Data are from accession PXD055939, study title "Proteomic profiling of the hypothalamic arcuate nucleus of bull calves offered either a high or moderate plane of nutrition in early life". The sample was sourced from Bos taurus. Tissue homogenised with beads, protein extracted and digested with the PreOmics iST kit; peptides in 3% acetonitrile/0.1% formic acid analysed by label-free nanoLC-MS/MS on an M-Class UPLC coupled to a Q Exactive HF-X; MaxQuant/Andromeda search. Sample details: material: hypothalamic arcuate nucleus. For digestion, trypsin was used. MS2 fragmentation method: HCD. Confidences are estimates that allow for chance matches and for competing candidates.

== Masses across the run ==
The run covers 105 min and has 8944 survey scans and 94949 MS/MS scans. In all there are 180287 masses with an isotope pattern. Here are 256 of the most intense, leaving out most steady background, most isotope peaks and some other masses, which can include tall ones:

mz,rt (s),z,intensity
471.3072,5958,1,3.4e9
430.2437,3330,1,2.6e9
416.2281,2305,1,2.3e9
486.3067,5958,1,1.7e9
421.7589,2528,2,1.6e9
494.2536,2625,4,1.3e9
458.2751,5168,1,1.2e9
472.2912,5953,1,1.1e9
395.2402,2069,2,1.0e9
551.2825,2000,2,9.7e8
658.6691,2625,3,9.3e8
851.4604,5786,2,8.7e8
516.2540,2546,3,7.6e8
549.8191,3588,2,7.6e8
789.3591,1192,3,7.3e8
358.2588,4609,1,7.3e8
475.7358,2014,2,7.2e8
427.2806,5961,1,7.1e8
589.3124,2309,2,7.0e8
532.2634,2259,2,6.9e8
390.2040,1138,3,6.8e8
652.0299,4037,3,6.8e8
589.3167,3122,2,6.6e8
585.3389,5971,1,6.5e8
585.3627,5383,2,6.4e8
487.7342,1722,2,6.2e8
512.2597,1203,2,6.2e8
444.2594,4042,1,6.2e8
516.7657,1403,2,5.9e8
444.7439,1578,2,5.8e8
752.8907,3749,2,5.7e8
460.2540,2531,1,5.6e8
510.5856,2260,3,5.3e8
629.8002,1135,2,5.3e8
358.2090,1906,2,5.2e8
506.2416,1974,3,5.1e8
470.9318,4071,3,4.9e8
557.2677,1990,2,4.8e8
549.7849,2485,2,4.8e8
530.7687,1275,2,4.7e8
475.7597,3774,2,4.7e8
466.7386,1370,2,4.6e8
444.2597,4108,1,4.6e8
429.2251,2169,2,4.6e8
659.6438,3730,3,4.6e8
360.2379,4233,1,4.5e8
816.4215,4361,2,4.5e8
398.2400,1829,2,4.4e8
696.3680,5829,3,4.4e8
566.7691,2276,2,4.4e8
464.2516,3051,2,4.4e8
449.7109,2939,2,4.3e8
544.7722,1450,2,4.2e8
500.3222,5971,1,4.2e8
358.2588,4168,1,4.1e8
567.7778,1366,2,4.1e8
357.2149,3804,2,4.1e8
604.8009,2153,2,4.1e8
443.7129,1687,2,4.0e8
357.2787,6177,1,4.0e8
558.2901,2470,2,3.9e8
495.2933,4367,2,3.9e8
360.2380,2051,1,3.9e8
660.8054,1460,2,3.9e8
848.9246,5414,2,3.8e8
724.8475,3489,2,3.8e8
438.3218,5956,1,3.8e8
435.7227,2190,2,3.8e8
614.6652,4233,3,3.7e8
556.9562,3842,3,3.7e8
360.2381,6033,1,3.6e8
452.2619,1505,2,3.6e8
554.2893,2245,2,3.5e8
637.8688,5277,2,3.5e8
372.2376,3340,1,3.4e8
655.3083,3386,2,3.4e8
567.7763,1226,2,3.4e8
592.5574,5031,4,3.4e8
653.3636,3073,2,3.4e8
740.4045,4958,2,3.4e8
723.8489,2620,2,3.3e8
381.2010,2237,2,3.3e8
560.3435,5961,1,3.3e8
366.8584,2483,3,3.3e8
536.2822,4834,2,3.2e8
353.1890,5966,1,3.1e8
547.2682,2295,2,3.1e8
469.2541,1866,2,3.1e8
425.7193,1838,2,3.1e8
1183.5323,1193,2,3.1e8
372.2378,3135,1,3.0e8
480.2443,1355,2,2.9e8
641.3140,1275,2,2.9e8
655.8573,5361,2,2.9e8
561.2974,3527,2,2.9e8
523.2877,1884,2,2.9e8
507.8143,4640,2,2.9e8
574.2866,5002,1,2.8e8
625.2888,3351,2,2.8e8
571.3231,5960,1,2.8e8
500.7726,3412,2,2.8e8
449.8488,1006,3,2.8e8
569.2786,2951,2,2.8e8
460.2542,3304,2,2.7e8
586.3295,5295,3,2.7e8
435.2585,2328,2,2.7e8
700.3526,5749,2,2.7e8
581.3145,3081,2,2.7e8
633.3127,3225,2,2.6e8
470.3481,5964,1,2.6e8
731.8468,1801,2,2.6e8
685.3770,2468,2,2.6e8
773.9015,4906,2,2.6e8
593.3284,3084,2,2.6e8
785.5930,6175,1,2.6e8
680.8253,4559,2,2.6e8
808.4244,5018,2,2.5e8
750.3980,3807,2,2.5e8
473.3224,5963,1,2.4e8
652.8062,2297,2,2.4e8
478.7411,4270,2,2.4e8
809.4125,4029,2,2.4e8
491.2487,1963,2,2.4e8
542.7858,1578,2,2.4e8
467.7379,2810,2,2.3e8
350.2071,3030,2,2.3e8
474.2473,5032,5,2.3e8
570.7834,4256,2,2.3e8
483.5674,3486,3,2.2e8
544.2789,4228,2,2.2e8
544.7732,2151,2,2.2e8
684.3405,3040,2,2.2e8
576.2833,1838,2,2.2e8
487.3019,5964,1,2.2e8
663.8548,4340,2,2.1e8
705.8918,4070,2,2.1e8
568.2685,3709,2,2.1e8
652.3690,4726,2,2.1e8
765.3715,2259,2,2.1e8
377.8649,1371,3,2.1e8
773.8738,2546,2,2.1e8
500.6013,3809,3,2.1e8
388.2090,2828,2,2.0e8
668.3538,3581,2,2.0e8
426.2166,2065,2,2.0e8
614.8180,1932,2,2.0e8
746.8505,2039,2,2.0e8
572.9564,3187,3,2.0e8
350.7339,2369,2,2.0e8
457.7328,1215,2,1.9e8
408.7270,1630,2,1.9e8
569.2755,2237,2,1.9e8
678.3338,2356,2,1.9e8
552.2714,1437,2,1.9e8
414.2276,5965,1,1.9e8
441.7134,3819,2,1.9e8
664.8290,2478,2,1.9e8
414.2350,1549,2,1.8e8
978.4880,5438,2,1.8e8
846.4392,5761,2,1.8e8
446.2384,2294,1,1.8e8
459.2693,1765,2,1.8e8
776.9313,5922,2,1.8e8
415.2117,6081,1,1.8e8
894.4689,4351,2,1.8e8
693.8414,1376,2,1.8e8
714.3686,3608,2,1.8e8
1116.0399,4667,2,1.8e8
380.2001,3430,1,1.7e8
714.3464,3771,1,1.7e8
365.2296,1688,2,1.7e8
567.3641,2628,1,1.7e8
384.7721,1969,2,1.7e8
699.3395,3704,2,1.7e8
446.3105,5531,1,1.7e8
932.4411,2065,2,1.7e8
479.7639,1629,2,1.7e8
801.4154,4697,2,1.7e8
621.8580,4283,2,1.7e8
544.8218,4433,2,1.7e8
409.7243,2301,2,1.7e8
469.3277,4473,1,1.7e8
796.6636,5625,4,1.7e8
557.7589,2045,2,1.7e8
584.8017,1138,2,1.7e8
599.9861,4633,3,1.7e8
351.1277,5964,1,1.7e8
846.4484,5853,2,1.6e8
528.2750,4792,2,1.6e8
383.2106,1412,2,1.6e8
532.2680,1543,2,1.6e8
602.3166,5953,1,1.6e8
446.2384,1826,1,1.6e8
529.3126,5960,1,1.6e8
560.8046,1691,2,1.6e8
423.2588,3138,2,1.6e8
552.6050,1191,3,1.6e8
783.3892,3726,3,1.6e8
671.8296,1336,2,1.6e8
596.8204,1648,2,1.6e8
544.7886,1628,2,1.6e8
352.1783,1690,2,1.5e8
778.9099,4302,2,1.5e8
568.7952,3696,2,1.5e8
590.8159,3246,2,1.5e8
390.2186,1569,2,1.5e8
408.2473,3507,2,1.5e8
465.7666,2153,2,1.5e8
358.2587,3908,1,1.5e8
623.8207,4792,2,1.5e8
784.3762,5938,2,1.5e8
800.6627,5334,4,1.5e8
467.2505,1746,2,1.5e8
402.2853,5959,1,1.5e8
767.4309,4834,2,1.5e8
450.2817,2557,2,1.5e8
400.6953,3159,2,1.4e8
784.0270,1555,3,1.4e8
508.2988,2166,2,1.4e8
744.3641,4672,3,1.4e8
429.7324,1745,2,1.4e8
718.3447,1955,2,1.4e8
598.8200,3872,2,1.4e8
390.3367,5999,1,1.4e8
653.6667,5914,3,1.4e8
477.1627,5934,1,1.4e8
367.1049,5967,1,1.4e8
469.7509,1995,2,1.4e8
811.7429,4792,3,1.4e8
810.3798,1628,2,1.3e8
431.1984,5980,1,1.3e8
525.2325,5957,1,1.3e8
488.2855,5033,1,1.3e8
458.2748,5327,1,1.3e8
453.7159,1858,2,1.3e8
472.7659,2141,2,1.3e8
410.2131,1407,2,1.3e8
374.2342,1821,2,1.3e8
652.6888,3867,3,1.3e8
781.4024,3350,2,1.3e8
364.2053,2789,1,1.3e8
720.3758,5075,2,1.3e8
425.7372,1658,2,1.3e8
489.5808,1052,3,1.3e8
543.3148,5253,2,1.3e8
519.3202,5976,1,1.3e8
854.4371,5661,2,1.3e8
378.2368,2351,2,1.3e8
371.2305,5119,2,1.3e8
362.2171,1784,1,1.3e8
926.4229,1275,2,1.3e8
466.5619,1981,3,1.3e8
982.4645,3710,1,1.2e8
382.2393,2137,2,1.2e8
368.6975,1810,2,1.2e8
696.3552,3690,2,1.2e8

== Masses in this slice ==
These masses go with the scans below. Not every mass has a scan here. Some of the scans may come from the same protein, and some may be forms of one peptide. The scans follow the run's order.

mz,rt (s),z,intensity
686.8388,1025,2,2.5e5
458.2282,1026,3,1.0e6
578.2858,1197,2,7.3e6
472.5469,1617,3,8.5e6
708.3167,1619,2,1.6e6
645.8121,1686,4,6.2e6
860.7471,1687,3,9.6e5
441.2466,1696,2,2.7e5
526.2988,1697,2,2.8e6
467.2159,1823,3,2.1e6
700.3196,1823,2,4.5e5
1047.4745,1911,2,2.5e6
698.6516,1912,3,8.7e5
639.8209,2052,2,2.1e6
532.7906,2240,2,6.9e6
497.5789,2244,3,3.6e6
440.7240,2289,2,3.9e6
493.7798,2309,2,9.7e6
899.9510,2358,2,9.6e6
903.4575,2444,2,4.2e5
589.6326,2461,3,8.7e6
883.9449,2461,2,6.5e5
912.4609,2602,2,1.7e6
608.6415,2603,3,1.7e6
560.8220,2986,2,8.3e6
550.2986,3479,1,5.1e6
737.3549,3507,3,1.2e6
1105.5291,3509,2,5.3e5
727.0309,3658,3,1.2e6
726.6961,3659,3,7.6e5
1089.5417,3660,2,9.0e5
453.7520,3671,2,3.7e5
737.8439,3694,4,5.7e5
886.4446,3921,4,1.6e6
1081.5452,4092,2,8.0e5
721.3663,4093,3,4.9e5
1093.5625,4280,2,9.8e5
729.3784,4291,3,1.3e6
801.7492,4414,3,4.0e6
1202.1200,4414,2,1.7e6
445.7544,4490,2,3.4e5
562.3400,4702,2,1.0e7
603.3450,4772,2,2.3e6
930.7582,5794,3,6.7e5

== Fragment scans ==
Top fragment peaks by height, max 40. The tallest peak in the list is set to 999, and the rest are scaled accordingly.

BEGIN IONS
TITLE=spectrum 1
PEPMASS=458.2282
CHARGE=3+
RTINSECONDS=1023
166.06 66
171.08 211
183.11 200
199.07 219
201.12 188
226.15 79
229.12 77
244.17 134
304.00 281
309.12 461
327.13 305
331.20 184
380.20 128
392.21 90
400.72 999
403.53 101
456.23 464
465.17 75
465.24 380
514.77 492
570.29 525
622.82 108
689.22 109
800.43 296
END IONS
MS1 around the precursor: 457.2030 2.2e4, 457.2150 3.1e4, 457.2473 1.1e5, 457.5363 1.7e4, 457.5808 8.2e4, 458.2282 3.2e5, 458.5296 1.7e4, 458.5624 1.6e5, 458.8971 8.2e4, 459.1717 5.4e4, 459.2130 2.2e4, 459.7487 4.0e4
Peak identities:
199.07: b2-18
201.12: internal VE-28
226.15: y2-18
229.12: internal VE
244.17: y2
327.13: b3-18
331.20: y3
392.21: y7-17^2
400.72: y7^2
456.23: y8-18^2
465.24: y8^2
514.77: y9^2
570.29: y10-17^2
800.43: y7
Proposed sequence: ESQVEPTRDSPK - fairly high

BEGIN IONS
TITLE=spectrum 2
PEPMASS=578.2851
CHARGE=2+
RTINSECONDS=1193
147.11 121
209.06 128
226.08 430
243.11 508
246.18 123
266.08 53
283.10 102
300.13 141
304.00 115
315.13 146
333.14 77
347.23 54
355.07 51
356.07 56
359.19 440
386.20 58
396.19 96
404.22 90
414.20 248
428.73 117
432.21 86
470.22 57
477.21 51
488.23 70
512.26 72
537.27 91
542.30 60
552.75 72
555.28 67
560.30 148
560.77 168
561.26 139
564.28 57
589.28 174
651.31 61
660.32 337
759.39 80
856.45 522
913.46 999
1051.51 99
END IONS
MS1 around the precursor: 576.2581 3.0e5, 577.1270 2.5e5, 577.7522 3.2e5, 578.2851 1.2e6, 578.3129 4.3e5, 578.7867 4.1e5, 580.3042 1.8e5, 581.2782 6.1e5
Peak identities:
147.11: y1
226.08: b2-17
243.11: b2
283.10: b3-17
300.13: b3
359.19: y3
428.73: y8^2
470.22: y4-18
488.23: y4
512.26: y10-18^2
589.28: y5
651.31: b7-17
660.32: y6
759.39: y7
856.45: y8
913.46: y9
Proposed sequence: NQGPVATEPDK - high

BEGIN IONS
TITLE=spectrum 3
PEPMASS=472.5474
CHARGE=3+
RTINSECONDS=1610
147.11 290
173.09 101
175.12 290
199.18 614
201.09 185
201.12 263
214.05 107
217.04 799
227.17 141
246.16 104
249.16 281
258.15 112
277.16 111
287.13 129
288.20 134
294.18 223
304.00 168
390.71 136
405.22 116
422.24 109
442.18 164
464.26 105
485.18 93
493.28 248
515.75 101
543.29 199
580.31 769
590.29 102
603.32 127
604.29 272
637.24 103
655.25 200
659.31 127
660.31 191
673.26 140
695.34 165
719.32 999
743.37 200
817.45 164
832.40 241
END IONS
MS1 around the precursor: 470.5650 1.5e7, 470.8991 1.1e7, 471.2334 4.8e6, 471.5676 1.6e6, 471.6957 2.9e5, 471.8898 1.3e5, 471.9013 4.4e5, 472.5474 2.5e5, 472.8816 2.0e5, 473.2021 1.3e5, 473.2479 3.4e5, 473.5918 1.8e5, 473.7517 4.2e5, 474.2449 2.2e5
Peak identities:
147.11: y1
277.16: y2-17
294.18: y2
405.22: y3-17
422.24: y3
485.18: b4
493.28: y4
580.31: y5
655.25: b6-18
673.26: b6
743.37: y6
Proposed sequence: M(+15.99)AHETSYSAQFK - high

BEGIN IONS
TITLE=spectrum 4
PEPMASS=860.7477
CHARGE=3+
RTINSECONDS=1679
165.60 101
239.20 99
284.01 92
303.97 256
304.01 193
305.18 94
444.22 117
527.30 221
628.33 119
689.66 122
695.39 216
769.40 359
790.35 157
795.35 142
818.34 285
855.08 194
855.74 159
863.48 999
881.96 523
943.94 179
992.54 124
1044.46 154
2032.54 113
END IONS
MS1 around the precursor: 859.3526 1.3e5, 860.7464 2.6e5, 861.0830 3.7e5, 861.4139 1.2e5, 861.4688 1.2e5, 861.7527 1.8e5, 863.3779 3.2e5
Peak identities:
527.30: y5
695.39: y7
769.40: y15^2
795.35: b15^2
818.34: b7
855.08: parent-17^3
863.48: y9
881.96: y18^2
Proposed sequence: YSEATEHPGAPPSHQQPAPAPPSAR - fairly high

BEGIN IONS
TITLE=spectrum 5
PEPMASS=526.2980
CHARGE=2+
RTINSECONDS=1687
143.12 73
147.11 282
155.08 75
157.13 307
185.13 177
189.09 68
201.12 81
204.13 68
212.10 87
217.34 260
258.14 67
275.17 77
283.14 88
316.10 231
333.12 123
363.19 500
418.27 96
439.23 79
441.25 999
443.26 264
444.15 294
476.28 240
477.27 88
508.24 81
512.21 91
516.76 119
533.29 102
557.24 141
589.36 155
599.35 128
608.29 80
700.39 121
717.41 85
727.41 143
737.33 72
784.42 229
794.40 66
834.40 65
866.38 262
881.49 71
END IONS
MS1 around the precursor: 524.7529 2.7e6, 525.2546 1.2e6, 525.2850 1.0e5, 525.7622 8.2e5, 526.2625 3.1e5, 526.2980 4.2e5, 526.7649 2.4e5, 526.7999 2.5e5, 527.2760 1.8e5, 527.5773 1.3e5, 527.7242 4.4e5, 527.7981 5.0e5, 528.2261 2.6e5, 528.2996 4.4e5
Peak identities:
143.12: a2
147.11: y1
204.13: y2
212.10: internal PGG
258.14: y3-17
275.17: y3
283.14: internal PGGA
439.23: internal PGGAGV
441.25: y11^2
443.26: y5
727.41: y9
784.42: y10
881.49: y11
Proposed sequence: AVPGGAGVPAAGK - high

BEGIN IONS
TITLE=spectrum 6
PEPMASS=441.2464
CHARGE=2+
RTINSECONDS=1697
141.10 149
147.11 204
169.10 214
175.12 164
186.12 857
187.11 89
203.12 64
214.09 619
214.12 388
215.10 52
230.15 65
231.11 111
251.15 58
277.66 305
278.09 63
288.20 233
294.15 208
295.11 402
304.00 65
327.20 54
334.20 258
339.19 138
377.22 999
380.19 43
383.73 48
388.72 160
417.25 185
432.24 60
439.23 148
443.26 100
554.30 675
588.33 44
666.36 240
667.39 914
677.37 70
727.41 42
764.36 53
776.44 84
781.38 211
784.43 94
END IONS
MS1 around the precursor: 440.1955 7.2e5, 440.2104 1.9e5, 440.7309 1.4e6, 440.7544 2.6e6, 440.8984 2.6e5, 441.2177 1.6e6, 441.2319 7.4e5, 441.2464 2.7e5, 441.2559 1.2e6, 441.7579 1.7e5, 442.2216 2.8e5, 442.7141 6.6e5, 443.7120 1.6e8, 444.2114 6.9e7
Compared with scan 5, the neutral mass is about 170.10 Da lighter. The two peak together, so the shorter may have broken off the longer in the ion source. The peaks in common include that scan's y1, y5, y9 and y10.
Peak identities:
147.11: y1
186.12: y2-18
187.11: y2-17
432.24: parent-18^2
439.23: b6
443.26: y5
727.41: y9
784.43: y10
Proposed sequence: PGGAGVPAAGK - medium

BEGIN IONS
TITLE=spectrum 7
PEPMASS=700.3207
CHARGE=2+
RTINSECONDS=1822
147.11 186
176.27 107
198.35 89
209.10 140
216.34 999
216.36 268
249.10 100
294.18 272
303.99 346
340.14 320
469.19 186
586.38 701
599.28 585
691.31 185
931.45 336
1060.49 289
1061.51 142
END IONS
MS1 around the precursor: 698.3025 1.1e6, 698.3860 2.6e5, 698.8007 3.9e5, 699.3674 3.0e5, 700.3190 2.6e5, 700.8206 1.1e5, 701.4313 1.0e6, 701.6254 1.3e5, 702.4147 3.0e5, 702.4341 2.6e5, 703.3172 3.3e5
Compared with scan 3, this peptide measures about 15.99 Da lighter. Recurring here: that scan's y1 and y2. Shifted by that mass: that scan's b4 to 469.19.
Peak identities:
147.11: y1
209.10: internal AH
294.18: y2
340.14: b3
469.19: b4
599.28: y10^2
691.31: parent-18^2
931.45: y8
1060.49: y9
Proposed sequence: MAHETSYSAQFK - fairly high

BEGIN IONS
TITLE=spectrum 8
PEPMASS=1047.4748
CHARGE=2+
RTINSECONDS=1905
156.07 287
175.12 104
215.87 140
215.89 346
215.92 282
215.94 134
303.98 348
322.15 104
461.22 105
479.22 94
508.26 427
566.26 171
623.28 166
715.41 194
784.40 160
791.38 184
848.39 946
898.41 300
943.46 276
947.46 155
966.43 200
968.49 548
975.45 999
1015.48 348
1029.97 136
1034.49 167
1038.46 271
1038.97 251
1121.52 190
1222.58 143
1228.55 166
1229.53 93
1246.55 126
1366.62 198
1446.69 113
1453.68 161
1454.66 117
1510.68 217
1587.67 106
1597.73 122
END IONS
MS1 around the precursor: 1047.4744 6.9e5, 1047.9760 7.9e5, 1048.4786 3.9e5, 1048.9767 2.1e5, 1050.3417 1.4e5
Peak identities:
175.12: y1
322.15: y2
479.22: b6-18
508.26: y4
566.26: b7-18
623.28: y5
784.40: y8-64
791.38: y7
848.39: y8
898.41: y19^2
943.46: y21-64^2
947.46: y9
966.43: y21-18^2
975.45: y21^2
1015.48: parent-64^2
1034.49: y10
1038.46: parent-18^2
1038.97: parent-17^2
1121.52: y11
1222.58: y12
1228.55: b15-18
1246.55: b15
1366.62: y14
1446.69: y16-64
1510.68: y16
1597.73: y17
Proposed sequence: SGPGPTSGSGSTSSVGPADSVM(+15.99)R - high

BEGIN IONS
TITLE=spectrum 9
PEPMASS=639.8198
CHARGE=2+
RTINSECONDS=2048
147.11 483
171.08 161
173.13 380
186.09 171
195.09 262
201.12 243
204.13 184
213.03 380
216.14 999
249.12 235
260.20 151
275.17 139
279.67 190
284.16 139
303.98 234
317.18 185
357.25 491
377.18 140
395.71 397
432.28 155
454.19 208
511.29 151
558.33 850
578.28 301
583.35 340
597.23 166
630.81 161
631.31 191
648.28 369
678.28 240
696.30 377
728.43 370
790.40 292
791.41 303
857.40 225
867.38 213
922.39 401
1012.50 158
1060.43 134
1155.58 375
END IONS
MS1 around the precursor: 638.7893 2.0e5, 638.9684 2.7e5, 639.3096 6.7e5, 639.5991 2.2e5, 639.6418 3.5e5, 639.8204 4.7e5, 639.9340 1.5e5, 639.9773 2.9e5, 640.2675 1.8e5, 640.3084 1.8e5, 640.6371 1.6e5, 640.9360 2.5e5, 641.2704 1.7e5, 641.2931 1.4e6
Peak identities:
147.11: y1
260.20: y2
357.25: y3
583.35: y5
597.23: b5
630.81: parent-18^2
631.31: parent-17^2
678.28: b6-18
696.30: b6
922.39: b8
Proposed sequence: DQDHTVPEPLK - high

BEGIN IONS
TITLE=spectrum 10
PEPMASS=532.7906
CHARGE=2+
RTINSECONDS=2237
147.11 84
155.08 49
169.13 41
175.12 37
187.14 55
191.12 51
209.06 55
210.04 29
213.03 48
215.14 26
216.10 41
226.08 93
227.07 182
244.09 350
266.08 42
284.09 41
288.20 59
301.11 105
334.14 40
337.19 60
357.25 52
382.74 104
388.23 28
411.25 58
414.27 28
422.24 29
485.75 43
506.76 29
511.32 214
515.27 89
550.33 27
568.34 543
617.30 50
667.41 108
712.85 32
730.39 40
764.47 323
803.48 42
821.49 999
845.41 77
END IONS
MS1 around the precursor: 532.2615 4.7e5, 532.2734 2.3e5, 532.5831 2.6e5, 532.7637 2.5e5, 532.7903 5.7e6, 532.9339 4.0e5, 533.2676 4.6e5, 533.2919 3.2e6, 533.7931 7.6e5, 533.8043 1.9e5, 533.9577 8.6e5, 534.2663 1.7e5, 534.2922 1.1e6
Peak identities:
147.11: y1
155.08: internal GP
216.10: a2
226.08: b2-18
227.07: b2-17
244.09: b2
284.09: b3-17
301.11: b3
357.25: y3
382.74: y8^2
411.25: y9^2
414.27: y4
511.32: y5
568.34: y6
667.41: y7
764.47: y8
821.49: y9
Proposed sequence: DQGPVGPGPLK - high

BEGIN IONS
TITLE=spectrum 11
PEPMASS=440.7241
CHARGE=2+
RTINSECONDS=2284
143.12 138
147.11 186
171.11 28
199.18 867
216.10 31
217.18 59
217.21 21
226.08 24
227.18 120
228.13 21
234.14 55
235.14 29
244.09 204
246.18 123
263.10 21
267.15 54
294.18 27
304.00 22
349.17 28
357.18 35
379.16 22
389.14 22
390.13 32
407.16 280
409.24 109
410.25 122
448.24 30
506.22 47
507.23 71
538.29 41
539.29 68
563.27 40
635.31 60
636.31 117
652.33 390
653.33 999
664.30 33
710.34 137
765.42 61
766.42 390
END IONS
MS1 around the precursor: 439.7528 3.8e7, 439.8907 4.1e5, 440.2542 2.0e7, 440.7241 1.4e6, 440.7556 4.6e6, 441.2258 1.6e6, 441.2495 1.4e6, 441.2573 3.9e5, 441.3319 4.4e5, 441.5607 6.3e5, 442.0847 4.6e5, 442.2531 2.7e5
Peak identities:
143.12: a2
147.11: y1
171.11: b2
234.14: y2
349.17: y3
448.24: y4
563.27: y5
710.34: y6
Proposed sequence: AVFDVDSK - fairly high
Apparently also in the isolation window: LINEYVK, 2+, precursor 439.75. Ions: b2 227.18, y2 246.18, y3 409.24, y4 538.29, y5 652.33, y6 765.42

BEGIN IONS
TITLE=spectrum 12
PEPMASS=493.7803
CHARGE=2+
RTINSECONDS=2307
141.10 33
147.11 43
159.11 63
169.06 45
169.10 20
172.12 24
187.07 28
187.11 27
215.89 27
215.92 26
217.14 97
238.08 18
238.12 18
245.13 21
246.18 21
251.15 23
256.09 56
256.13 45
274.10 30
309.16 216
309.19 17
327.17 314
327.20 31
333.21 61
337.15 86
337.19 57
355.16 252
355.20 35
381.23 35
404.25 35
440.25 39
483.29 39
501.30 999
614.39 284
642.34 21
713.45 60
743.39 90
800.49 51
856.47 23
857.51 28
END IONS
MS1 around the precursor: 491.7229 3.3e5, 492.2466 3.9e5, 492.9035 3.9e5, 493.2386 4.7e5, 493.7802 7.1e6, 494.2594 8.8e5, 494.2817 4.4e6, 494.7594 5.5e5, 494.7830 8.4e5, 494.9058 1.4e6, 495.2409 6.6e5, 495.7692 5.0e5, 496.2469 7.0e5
Peak identities:
141.10: internal PA-28
147.11: y1
159.11: internal SV-28
169.06: b2-18
169.10: internal PA
187.07: b2
187.11: internal SV
238.12: internal PAS-18
246.18: y2
251.15: y5^2
256.09: b3-18
256.13: internal PAS
274.10: b3
333.21: y3
355.16: b4-18
355.20: internal PASV
404.25: y4
483.29: y5-18
501.30: y5
614.39: y6
713.45: y7
800.49: y8
857.51: y9
Proposed sequence: EGSVIPASVK - high
Apparently also in the isolation window: MLTFNPHK, 2+, precursor 494.26. Ions: b2 245.13, y3 381.23, y5 642.34, y6 743.39, y7 856.47

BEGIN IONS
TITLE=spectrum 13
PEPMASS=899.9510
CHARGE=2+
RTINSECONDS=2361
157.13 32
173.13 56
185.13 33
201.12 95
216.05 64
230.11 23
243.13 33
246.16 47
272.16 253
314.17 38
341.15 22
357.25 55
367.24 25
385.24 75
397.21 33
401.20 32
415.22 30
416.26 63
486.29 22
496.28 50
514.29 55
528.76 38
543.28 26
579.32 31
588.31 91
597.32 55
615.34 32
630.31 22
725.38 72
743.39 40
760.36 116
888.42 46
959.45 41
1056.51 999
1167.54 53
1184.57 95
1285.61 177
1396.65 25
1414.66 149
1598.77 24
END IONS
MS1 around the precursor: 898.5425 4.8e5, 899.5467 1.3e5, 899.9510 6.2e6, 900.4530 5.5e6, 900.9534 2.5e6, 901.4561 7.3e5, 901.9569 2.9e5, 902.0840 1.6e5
Peak identities:
157.13: internal AI-28
173.13: a2
185.13: internal AI
201.12: b2
230.11: internal TQ
243.13: internal IE
246.16: y2
272.16: b3
314.17: internal AIE
357.25: a4
367.24: b4-18
385.24: b4
415.22: internal AIET
416.26: y4
486.29: a5
496.28: b5-18
514.29: b5
528.76: y11^2
588.31: y6
597.32: b6-18
615.34: b6
725.38: b7-18
743.39: b7
760.36: y8
888.42: y9
959.45: y10
1056.51: y11
1167.54: y12-17
1184.57: y12
1285.61: y13
1396.65: y14-18
1414.66: y14
1598.77: y16
Proposed sequence: TVAIETQPAQGDGDAVAR - high

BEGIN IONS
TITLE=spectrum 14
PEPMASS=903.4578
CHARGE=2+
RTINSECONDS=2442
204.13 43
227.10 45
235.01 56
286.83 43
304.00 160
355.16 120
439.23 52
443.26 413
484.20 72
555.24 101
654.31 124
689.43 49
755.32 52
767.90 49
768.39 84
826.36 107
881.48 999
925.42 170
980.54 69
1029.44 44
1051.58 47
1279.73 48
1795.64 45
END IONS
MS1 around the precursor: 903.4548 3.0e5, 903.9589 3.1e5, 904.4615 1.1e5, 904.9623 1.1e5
Relative to scan 5, this peptide measures about 754.32 Da heavier. Recurring here: scan 5's y2, y5 and y11.
Peak identities:
204.13: y2
227.10: internal PE
355.16: internal PEQ
439.23: internal PGGAGV
443.26: y5
484.20: internal PEQE
555.24: internal PEQEA
654.31: internal PEQEAV
755.32: b7
767.90: y17^2
768.39: y17^2+i
826.36: b8
881.48: y11
925.42: b9
980.54: y12
1051.58: y13
Proposed sequence: AEAPEQEAVPGGAGVPAAGK - fairly high

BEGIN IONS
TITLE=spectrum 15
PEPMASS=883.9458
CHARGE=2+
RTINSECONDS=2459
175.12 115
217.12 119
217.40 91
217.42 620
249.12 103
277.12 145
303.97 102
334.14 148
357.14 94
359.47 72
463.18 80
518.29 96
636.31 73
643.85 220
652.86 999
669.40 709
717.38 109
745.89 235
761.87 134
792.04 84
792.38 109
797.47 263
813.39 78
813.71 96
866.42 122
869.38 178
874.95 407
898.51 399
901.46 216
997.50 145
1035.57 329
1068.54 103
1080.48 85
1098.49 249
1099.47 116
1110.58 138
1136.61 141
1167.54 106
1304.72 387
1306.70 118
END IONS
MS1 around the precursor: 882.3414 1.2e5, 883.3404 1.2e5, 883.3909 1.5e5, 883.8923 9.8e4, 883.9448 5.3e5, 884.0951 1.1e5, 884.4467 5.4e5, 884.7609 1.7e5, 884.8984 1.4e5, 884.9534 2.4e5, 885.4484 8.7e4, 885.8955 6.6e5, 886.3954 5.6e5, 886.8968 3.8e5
Peak identities:
175.12: y1
249.12: a2
277.12: b2
334.14: b3
463.18: b4
518.29: y9^2
636.31: internal PATHTQ
643.85: y12-18^2
652.86: y12^2
669.40: y6
717.38: y13^2
745.89: y14^2
797.47: y7
869.38: b8
874.95: parent-18^2
898.51: y8
1035.57: y9
1080.48: b10-18
1098.49: b10
1136.61: y10
1304.72: y12
Proposed sequence: FEGEPATHTQPGVQLR - high

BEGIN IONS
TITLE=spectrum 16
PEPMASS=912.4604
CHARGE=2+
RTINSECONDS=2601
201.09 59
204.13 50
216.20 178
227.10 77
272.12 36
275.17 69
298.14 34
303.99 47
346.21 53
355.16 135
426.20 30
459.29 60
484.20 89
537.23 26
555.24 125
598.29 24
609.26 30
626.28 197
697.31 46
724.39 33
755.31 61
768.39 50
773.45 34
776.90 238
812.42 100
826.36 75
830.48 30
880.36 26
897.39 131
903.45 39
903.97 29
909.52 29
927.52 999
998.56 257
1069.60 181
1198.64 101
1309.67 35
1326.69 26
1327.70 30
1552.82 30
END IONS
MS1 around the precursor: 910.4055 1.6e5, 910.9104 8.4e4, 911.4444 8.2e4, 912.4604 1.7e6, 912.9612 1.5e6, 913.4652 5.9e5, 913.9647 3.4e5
Peak identities:
201.09: b2
204.13: y2
227.10: internal PE
272.12: b3
275.17: y3
298.14: internal EAP
346.21: y4
355.16: internal PEQ
426.20: internal APEQ
459.29: y5
484.20: internal PEQE
555.24: internal PEQEA
609.26: b6-17
626.28: b6
755.31: b7
768.39: y17-17^2
773.45: y9
776.90: y17^2
812.42: y18^2
826.36: b8
830.48: y10
880.36: b9-17
897.39: b9
903.45: parent-18^2
909.52: y11-18
927.52: y11
998.56: y12
1069.60: y13
1198.64: y14
1309.67: y15-17
1326.69: y15
1327.70: y15+i
Proposed sequence: AEAPEQEAAPGGTGVLAAGK - high

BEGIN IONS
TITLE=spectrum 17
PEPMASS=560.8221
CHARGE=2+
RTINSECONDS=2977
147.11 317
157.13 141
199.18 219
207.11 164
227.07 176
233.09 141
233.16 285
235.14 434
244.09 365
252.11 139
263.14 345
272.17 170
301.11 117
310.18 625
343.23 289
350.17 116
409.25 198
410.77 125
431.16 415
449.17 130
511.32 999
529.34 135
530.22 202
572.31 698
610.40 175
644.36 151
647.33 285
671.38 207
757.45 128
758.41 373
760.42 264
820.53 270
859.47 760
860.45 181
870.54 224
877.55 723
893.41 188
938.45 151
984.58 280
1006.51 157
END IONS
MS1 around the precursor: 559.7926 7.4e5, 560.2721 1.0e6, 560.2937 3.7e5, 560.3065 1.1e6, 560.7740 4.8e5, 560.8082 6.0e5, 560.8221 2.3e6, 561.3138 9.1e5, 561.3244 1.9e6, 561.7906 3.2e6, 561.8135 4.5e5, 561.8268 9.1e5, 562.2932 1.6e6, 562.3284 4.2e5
Peak identities:
147.11: y1
227.07: b2-17
244.09: b2
301.11: b3
343.23: y3
410.77: y8^2
511.32: y5
610.40: y6
820.53: y8
877.55: y9
Proposed sequence: DQGPLVPAPVK - high

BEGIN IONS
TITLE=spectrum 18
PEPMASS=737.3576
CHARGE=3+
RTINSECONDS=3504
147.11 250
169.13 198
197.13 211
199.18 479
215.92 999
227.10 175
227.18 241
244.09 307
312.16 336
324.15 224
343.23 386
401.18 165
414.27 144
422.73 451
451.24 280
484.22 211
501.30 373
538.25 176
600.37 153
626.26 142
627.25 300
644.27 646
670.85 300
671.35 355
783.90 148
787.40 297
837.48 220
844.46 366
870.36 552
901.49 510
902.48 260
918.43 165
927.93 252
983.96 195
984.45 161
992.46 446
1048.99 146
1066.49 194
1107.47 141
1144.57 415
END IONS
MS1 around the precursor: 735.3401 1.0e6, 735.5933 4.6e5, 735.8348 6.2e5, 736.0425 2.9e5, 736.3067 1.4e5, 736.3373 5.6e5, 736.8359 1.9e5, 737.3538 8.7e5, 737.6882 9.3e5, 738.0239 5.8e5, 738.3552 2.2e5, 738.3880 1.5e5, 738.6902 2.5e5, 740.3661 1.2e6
Peak identities:
147.11: y1
169.13: internal VP-28
197.13: internal VP
227.10: internal PE
244.09: b2
312.16: internal PVD
324.15: internal PEP
343.23: y3
401.18: internal GPM(+15.99)V
414.27: y4
422.73: y8^2
451.24: y9^2
501.30: y5
538.25: internal PEPVD
600.37: y6
626.26: b6-18
627.25: b6-17
644.27: b6
670.85: y13^2
671.35: y13^2+i
783.90: y15^2
837.48: y9-64
844.46: y8
870.36: b8
901.49: y9
1066.49: b10
1144.57: y11
Proposed sequence: DQGPM(+15.99)VPEPVDQGPM(+15.99)VSAPVK - high

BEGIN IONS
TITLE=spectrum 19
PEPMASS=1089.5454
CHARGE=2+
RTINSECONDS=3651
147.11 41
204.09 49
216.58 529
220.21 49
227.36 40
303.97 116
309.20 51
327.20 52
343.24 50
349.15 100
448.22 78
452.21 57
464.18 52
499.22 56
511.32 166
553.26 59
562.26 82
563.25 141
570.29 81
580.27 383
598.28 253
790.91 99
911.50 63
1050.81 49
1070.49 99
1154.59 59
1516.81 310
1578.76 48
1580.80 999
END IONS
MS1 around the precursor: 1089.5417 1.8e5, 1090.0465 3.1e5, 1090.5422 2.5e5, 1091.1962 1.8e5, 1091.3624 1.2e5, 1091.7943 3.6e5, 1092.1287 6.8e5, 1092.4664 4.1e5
Peak identities:
147.11: y1
343.24: y3
499.22: b5
511.32: y5
570.29: a6
580.27: b6-18
598.28: b6
790.91: y15^2
911.50: y9
1154.59: y11
1516.81: y15-64
1580.80: y15
Proposed sequence: DQGPTVPETVDQGPM(+15.99)VPAPVK - fairly high

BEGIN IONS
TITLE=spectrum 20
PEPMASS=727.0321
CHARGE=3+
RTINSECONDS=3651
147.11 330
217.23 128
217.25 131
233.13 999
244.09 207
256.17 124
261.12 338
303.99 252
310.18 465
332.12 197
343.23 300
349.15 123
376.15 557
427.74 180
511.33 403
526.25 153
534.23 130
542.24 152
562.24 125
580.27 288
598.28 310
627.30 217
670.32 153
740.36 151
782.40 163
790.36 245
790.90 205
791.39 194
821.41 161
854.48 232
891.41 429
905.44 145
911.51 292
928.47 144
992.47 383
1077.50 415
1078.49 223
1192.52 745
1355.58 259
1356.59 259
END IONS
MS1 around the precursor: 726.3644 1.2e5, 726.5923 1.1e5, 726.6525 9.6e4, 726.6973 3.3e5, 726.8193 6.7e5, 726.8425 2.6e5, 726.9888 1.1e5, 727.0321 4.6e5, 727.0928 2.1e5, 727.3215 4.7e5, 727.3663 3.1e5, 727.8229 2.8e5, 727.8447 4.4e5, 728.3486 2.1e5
Peak identities:
147.11: y1
244.09: b2
256.17: y5^2
343.23: y3
427.74: y8^2
511.33: y5
542.24: internal PETVD
580.27: b6-18
598.28: b6
782.40: y15-17^2
790.90: y15^2
854.48: y8
911.51: y9
Proposed sequence: DQGPTVPETVDQGPM(+15.99)VPAPVK at M+1 - medium or DQGPTVPETVDQGP(+15.99)MVPAPVK at M+1 - very low

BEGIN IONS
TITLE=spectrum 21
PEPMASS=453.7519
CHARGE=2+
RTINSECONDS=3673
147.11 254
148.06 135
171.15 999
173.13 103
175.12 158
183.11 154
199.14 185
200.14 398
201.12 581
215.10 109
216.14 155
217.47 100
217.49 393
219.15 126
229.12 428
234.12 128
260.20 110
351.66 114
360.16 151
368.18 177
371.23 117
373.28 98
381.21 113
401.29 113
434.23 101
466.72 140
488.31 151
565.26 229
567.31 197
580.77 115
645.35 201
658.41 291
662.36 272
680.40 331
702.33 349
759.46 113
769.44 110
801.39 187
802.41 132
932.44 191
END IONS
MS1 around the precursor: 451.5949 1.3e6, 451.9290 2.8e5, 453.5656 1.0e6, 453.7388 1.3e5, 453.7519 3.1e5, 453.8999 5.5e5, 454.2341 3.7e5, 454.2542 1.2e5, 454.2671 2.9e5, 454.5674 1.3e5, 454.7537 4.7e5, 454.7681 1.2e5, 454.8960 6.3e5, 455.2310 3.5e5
Peak identities:
147.11: y1
260.20: y2
371.23: y7-18^2
373.28: y3
488.31: y4
658.41: y6
759.46: y7
Proposed sequence: M(+15.99)TGLDLLK - fairly high
Apparently also in the isolation window: VVDLMVHMASKE, 3+, precursor 453.57. Ions: y1 148.06, b2 199.14, y4 434.23, y5 565.26, y6 702.33, y7 801.39, y8 932.44

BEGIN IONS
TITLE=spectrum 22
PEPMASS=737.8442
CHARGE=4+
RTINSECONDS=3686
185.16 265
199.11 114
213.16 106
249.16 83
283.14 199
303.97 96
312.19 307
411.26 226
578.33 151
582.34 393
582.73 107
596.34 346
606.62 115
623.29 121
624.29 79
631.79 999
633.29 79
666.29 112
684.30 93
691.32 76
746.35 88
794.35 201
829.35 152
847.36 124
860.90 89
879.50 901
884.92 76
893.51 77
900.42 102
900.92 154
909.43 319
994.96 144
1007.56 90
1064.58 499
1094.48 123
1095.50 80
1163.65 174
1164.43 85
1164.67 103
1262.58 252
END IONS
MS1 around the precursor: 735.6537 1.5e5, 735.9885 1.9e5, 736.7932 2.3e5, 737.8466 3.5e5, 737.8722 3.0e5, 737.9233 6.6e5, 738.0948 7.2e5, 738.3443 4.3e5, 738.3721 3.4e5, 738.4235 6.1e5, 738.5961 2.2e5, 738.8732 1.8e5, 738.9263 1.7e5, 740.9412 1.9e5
Peak identities:
283.14: b3-18
606.62: y15^3
666.29: b6-18
684.30: b6
829.35: b7-18
847.36: b7
860.90: y14^2
900.42: y15-18^2
900.92: y15-18^2+i
909.43: y15^2
994.96: y17^2
Proposed sequence: QATYGYYLGNPTEFQDTSDHHTFKK - low
Apparently also in the isolation window: TPIVGQPSIPGGPVR, 2+, precursor 737.92. Ions: b2 199.11, b3 312.19, b4 411.26, y6 582.34, b6 596.34, y9 879.50, b9 893.51, y10 1007.56, y11 1064.58, y12 1163.65

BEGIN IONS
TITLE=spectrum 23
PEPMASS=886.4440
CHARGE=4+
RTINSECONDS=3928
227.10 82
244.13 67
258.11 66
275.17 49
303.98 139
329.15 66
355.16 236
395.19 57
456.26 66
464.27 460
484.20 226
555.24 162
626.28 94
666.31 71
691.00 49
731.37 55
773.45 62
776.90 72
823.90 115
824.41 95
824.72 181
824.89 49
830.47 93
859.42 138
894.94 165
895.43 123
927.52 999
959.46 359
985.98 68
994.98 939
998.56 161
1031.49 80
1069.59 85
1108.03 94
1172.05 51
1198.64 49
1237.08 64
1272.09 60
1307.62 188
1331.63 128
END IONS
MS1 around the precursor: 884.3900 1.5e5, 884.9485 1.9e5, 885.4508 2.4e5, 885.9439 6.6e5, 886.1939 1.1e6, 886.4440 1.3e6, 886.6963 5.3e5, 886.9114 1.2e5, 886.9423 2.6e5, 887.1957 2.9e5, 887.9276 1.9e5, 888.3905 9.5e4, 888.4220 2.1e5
Peak identities:
227.10: internal PE
258.11: internal QE
275.17: y3
329.15: internal QEA
355.16: internal PEQ
456.26: b4
464.27: y11^2
484.20: internal PEQE
555.24: internal PEQEA
626.28: internal PEQEAA
666.31: b11-17^2
731.37: b12^2
773.45: y9
776.90: y17^2
823.90: b14^2
824.72: b22^3
830.47: y10
859.42: b15^2
894.94: b16^2
927.52: y11
959.46: b17^2
985.98: b18-18^2
994.98: b18^2
998.56: y12
1069.59: y13
1108.03: b20^2
1172.05: b21^2
1198.64: y14
1272.09: b23^2
1307.62: b24^2
1331.63: b11-17
Proposed sequence: RAEVPQSQEHWLGQAAEAPEQEAAPGGTGVLAAGK at M+2 - fairly high

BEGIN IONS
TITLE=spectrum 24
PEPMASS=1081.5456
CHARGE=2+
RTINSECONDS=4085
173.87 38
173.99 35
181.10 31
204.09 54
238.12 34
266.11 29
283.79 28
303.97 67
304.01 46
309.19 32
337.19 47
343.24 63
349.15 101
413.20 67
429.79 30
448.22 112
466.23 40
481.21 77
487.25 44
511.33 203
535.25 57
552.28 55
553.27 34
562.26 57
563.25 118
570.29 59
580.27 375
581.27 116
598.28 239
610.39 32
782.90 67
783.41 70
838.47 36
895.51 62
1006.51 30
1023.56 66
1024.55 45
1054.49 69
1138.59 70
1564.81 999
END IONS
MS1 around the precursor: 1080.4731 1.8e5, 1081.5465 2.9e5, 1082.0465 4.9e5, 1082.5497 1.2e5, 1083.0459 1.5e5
Relative to scan 19, this peptide measures about 16.00 Da lighter. Shared peaks include that scan's b6, y3 and y5. Shifted by that mass, divided by the ion's charge: that scan's y9 to 895.51, y11 to 1138.59, y15 to 1564.81, y15^2 to 782.90.
Peak identities:
343.24: y3
481.21: b5-18
511.33: y5
570.29: a6
580.27: b6-18
598.28: b6
610.39: y6
782.90: y15^2
783.41: y15^2+i
838.47: y8
895.51: y9
1023.56: y10
1138.59: y11
1564.81: y15
Proposed sequence: DQGPTVPETVDQGPMVPAPVK - fairly high

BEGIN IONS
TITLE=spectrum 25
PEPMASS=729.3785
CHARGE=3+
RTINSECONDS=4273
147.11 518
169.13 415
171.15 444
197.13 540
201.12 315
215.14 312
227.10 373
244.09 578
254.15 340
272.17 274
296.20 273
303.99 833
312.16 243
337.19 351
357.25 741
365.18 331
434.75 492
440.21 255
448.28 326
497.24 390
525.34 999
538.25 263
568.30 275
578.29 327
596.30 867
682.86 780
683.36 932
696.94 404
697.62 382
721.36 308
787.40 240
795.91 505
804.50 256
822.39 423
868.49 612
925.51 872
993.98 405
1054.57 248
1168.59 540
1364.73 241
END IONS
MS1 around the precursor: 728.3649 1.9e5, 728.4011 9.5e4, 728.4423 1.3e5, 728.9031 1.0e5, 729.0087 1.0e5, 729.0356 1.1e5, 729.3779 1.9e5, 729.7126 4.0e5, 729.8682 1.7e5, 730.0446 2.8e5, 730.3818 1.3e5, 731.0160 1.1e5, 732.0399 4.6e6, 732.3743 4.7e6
Peak identities:
147.11: y1
169.13: internal PV-28
197.13: internal PV
227.10: internal PE
244.09: b2
254.15: internal GPV
296.20: internal PVV
312.16: internal PVD
357.25: y3
434.75: y8^2
440.21: internal PVDQ
497.24: b5
525.34: y5
538.25: internal PEPVD
578.29: b6-18
596.30: b6
682.86: y13^2
683.36: y13^2+i
787.40: y15-17^2
795.91: y15^2
804.50: y8-64
822.39: b8
868.49: y8
925.51: y9
1168.59: y11
1364.73: y13
Proposed sequence: DQGPVVPEPVDQGPM(+15.99)VPAPIK - high

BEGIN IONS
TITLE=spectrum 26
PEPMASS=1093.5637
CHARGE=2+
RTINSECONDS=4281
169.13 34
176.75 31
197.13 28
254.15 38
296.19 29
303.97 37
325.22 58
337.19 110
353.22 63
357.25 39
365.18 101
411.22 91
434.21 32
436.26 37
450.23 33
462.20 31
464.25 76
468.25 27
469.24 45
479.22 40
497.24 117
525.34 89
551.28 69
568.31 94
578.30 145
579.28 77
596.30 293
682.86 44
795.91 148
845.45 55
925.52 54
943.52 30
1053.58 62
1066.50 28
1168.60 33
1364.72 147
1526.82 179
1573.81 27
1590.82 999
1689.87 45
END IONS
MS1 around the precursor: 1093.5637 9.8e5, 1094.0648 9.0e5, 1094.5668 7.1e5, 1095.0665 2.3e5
The same neutral mass as scan 25, at another charge and at about the same time. Shared peaks include that scan's b6, y3, y5, y9, y11, y13, y13^2 and y15^2.
Peak identities:
169.13: internal PV-28
197.13: internal PV
254.15: internal GPV
296.19: internal PVV
353.22: internal GPVV
357.25: y3
469.24: a5
479.22: b5-18
497.24: b5
525.34: y5
568.31: a6
578.30: b6-18
579.28: b6-17
596.30: b6
682.86: y13^2
795.91: y15^2
845.45: y16^2
925.52: y9
943.52: y18^2
1053.58: y10
1168.60: y11
1364.72: y13
1526.82: y15-64
1573.81: y15-17
1590.82: y15
1689.87: y16
Proposed sequence: DQGPVVPEPVDQGPM(+15.99)VPAPIK - fairly high

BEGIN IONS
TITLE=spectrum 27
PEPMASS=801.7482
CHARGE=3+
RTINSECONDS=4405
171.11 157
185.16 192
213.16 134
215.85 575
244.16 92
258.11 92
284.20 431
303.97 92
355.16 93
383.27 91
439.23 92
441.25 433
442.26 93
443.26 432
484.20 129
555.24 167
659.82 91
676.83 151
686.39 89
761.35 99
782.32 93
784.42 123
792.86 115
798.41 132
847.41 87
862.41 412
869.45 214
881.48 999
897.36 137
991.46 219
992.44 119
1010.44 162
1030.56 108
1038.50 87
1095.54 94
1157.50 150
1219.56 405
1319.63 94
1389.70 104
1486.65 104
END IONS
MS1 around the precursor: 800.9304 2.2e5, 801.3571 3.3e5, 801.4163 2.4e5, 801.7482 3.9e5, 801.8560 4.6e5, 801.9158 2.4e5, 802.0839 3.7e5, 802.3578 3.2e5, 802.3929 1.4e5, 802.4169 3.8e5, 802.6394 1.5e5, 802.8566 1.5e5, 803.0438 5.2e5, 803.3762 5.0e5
Relative to scan 5, the neutral mass is about 1351.64 Da heavier. Recurring here: that scan's y5, y10, y11 and y11^2.
Peak identities:
355.16: internal PEQ
439.23: internal PGGAGV
441.25: y11^2
443.26: y5
484.20: internal PEQE
555.24: internal PEQEA
784.42: y10
798.41: b7
869.45: b8
881.48: y11
1095.54: b10
Proposed sequence: WLVQAAEAPEQEAVPGGAGVPAAGK - fairly high

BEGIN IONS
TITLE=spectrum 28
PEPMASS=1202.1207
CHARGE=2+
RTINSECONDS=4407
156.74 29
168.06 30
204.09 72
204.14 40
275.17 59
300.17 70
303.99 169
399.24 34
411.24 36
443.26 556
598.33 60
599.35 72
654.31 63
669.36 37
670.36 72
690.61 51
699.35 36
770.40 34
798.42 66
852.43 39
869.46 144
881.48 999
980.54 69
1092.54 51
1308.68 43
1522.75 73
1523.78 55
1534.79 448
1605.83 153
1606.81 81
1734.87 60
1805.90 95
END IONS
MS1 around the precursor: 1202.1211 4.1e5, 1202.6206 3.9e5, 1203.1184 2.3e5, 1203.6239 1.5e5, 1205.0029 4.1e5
Same neutral mass as scan 27, at another charge and at about the same time. Recurring here: that scan's b7, b8, y5 and y11.
Peak identities:
204.14: y2
275.17: y3
300.17: b2
399.24: b3
443.26: y5
598.33: b5
599.35: y7
654.31: internal PEQEAV
798.42: b7
852.43: b8-17
869.46: b8
881.48: y11
980.54: y12
1308.68: y15
1522.75: b14
1534.79: y17
1605.83: y18
1734.87: y19
1805.90: y20
Proposed sequence: WLVQAAEAPEQEAVPGGAGVPAAGK - high

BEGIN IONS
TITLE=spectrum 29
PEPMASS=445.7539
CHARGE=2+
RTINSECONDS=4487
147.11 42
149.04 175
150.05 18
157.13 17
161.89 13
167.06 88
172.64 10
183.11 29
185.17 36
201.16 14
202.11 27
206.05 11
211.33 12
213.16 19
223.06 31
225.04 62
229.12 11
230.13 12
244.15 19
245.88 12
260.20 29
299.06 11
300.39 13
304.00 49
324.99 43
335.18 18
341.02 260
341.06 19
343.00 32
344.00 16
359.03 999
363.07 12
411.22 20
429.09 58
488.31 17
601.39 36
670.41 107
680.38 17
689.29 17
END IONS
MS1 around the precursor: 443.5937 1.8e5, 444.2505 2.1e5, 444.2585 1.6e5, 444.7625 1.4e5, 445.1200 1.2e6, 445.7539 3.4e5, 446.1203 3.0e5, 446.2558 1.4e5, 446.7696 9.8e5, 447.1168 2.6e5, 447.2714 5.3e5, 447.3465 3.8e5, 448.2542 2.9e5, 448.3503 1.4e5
Against scan 21, this peptide measures about 16.00 Da lighter. The peaks in common include that scan's y1, y2 and y4.
Peak identities:
147.11: y1
260.20: y2
488.31: y4
601.39: y5
Proposed sequence: MTGLDLLK - fairly high

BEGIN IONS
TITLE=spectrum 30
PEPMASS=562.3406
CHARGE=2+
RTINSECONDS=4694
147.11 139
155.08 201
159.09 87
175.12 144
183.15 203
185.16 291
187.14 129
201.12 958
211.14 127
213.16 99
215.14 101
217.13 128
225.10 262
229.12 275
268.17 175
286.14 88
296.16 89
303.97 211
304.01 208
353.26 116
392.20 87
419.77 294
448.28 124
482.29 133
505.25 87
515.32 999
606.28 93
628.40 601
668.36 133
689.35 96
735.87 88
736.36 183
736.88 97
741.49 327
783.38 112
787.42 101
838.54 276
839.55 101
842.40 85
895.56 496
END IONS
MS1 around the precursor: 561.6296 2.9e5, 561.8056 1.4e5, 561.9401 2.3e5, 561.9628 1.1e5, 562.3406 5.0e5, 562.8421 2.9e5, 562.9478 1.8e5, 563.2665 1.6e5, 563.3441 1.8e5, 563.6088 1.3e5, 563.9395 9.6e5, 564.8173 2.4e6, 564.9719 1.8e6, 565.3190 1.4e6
Peak identities:
147.11: y1
155.08: internal GP
183.15: internal PI-28
201.12: a2
211.14: internal PI
229.12: b2
268.17: internal LGP
286.14: b3
419.77: y8^2
448.28: y9^2
515.32: y5
628.40: y6
741.49: y7
838.54: y8
895.56: y9
Proposed sequence: DLGPILPASIK - high

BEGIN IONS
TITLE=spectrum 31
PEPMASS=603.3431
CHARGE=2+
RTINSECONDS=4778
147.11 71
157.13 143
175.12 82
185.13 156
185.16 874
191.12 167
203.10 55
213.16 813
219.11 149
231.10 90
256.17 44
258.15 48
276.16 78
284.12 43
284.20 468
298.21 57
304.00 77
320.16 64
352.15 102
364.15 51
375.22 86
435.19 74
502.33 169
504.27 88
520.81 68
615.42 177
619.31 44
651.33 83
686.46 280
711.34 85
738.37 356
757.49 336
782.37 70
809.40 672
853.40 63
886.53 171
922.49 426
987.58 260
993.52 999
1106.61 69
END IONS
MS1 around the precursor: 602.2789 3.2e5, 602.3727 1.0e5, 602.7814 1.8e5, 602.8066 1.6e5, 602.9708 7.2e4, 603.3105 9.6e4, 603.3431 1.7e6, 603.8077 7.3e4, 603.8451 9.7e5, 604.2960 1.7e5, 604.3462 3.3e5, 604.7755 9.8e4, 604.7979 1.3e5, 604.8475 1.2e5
Peak identities:
147.11: y1
157.13: internal LA-28
185.13: internal LA
185.16: a2
213.16: b2
256.17: internal ALA
258.15: y2-18
276.16: y2
284.20: b3
298.21: internal LAL
364.15: internal SFE
375.22: y3
435.19: internal ASFE
504.27: y4
651.33: y5
738.37: y6
809.40: y7
922.49: y8
993.52: y9
1106.61: y10
Proposed sequence: VLALASFEVEK - high
Apparently also in the isolation window: FATEAAITILR, 2+, precursor 603.35. Ions: y1 175.12, b2 219.11, b3 320.16, y4 502.33, y5 615.42, y6 686.46, y7 757.49, y8 886.53, y9 987.58

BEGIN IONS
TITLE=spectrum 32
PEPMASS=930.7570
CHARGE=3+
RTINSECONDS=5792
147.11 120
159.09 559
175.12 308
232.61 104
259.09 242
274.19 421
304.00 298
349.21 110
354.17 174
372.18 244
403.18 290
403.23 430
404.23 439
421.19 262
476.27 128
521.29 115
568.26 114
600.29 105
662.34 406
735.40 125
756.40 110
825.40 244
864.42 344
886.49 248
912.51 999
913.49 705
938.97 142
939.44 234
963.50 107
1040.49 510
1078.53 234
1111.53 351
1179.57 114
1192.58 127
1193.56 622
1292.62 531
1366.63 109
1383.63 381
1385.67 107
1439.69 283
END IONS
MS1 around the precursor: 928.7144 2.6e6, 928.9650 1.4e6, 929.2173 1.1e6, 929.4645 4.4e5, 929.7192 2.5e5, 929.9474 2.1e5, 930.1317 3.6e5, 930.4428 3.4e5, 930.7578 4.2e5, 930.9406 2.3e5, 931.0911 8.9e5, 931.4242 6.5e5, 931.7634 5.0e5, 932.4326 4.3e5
Peak identities:
147.11: y1
159.09: immonium W
259.09: b2
354.17: b3-18
372.18: b3
476.27: y4
600.29: b5
662.34: y6
825.40: y7
939.44: y8
1040.49: y9
1111.53: y10
1366.63: y13-17
1383.63: y13
Proposed sequence: EEILDNWNM(+15.99)FVGSQATNYGEDLTK - fairly high

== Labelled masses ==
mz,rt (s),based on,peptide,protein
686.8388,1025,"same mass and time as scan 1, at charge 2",ESQVEPTRDSPK,MAP6
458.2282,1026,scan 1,ESQVEPTRDSPK,MAP6
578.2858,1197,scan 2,NQGPVATEPDK,MAP6
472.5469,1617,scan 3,M(+15.99)AHETSYSAQFK,MAP6
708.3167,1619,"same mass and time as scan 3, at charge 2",M(+15.99)AHETSYSAQFK,MAP6
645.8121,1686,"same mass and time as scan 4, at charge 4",YSEATEHPGAPPSHQQPAPAPPSAR,MAP6
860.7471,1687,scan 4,YSEATEHPGAPPSHQQPAPAPPSAR,MAP6
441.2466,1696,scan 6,PGGAGVPAAGK (uncertain),"MAP6, if the peptide is right"
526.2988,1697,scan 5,AVPGGAGVPAAGK,MAP6
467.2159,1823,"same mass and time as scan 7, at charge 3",MAHETSYSAQFK,MAP6
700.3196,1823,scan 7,MAHETSYSAQFK,MAP6
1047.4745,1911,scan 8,SGPGPTSGSGSTSSVGPADSVM(+15.99)R,MAP6
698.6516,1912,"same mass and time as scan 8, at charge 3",SGPGPTSGSGSTSSVGPADSVM(+15.99)R,MAP6
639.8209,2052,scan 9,DQDHTVPEPLK,MAP6
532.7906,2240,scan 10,DQGPVGPGPLK,MAP6
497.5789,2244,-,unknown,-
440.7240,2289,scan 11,AVFDVDSK,OXCT1
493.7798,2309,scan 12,EGSVIPASVK,MAP6
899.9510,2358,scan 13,TVAIETQPAQGDGDAVAR,MAP6
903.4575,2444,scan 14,AEAPEQEAVPGGAGVPAAGK,MAP6
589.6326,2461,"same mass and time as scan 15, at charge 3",FEGEPATHTQPGVQLR,SEPTIN6
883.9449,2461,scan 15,FEGEPATHTQPGVQLR,SEPTIN6
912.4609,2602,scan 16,AEAPEQEAAPGGTGVLAAGK,MAP6
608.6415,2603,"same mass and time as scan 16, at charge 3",AEAPEQEAAPGGTGVLAAGK,MAP6
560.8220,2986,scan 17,DQGPLVPAPVK,MAP6
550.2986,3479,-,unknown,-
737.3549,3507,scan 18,DQGPM(+15.99)VPEPVDQGPM(+15.99)VSAPVK,MAP6
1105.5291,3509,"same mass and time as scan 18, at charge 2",DQGPM(+15.99)VPEPVDQGPM(+15.99)VSAPVK,MAP6
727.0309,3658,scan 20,DQGPTVPETVDQGPM(+15.99)VPAPVK at M+1 (site uncertain),MAP6
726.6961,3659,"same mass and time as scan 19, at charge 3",DQGPTVPETVDQGPM(+15.99)VPAPVK,MAP6
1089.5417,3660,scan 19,DQGPTVPETVDQGPM(+15.99)VPAPVK,MAP6
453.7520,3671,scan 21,M(+15.99)TGLDLLK,MRPS22
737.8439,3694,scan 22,QATYGYYLGNPTEFQDTSDHHTFKK (uncertain),"RCN1, if the peptide is right"
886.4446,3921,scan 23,RAEVPQSQEHWLGQAAEAPEQEAAPGGTGVLAAGK at M+2,MAP6
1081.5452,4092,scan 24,DQGPTVPETVDQGPMVPAPVK,MAP6
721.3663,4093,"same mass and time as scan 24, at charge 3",DQGPTVPETVDQGPMVPAPVK,MAP6
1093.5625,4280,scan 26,DQGPVVPEPVDQGPM(+15.99)VPAPIK,MAP6
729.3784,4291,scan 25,DQGPVVPEPVDQGPM(+15.99)VPAPIK,MAP6
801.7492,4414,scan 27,WLVQAAEAPEQEAVPGGAGVPAAGK,MAP6
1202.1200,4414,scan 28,WLVQAAEAPEQEAVPGGAGVPAAGK,MAP6
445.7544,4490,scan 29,MTGLDLLK,MRPS22
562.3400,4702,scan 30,DLGPILPASIK,MAP6
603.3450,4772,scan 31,VLALASFEVEK,LZIC
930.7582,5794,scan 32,EEILDNWNM(+15.99)FVGSQATNYGEDLTK,RCN1

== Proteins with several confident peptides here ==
- Scans 1, 2, 3, 4, 5, 7, 8, 9, 10, 12, 13, 14, 16, 17, 18, 19, 20, 23, 24, 25, 26, 27, 28 and 30: 19 peptides of Microtubule associated protein 6 (MAP6, E1B919). These scans cover residues 33-75, 96-118, 300-334, 365-389, 490-501, 600-633, 667-688, 690-699 and 732-805 of its 912 residues. Scan 6 may belong here too.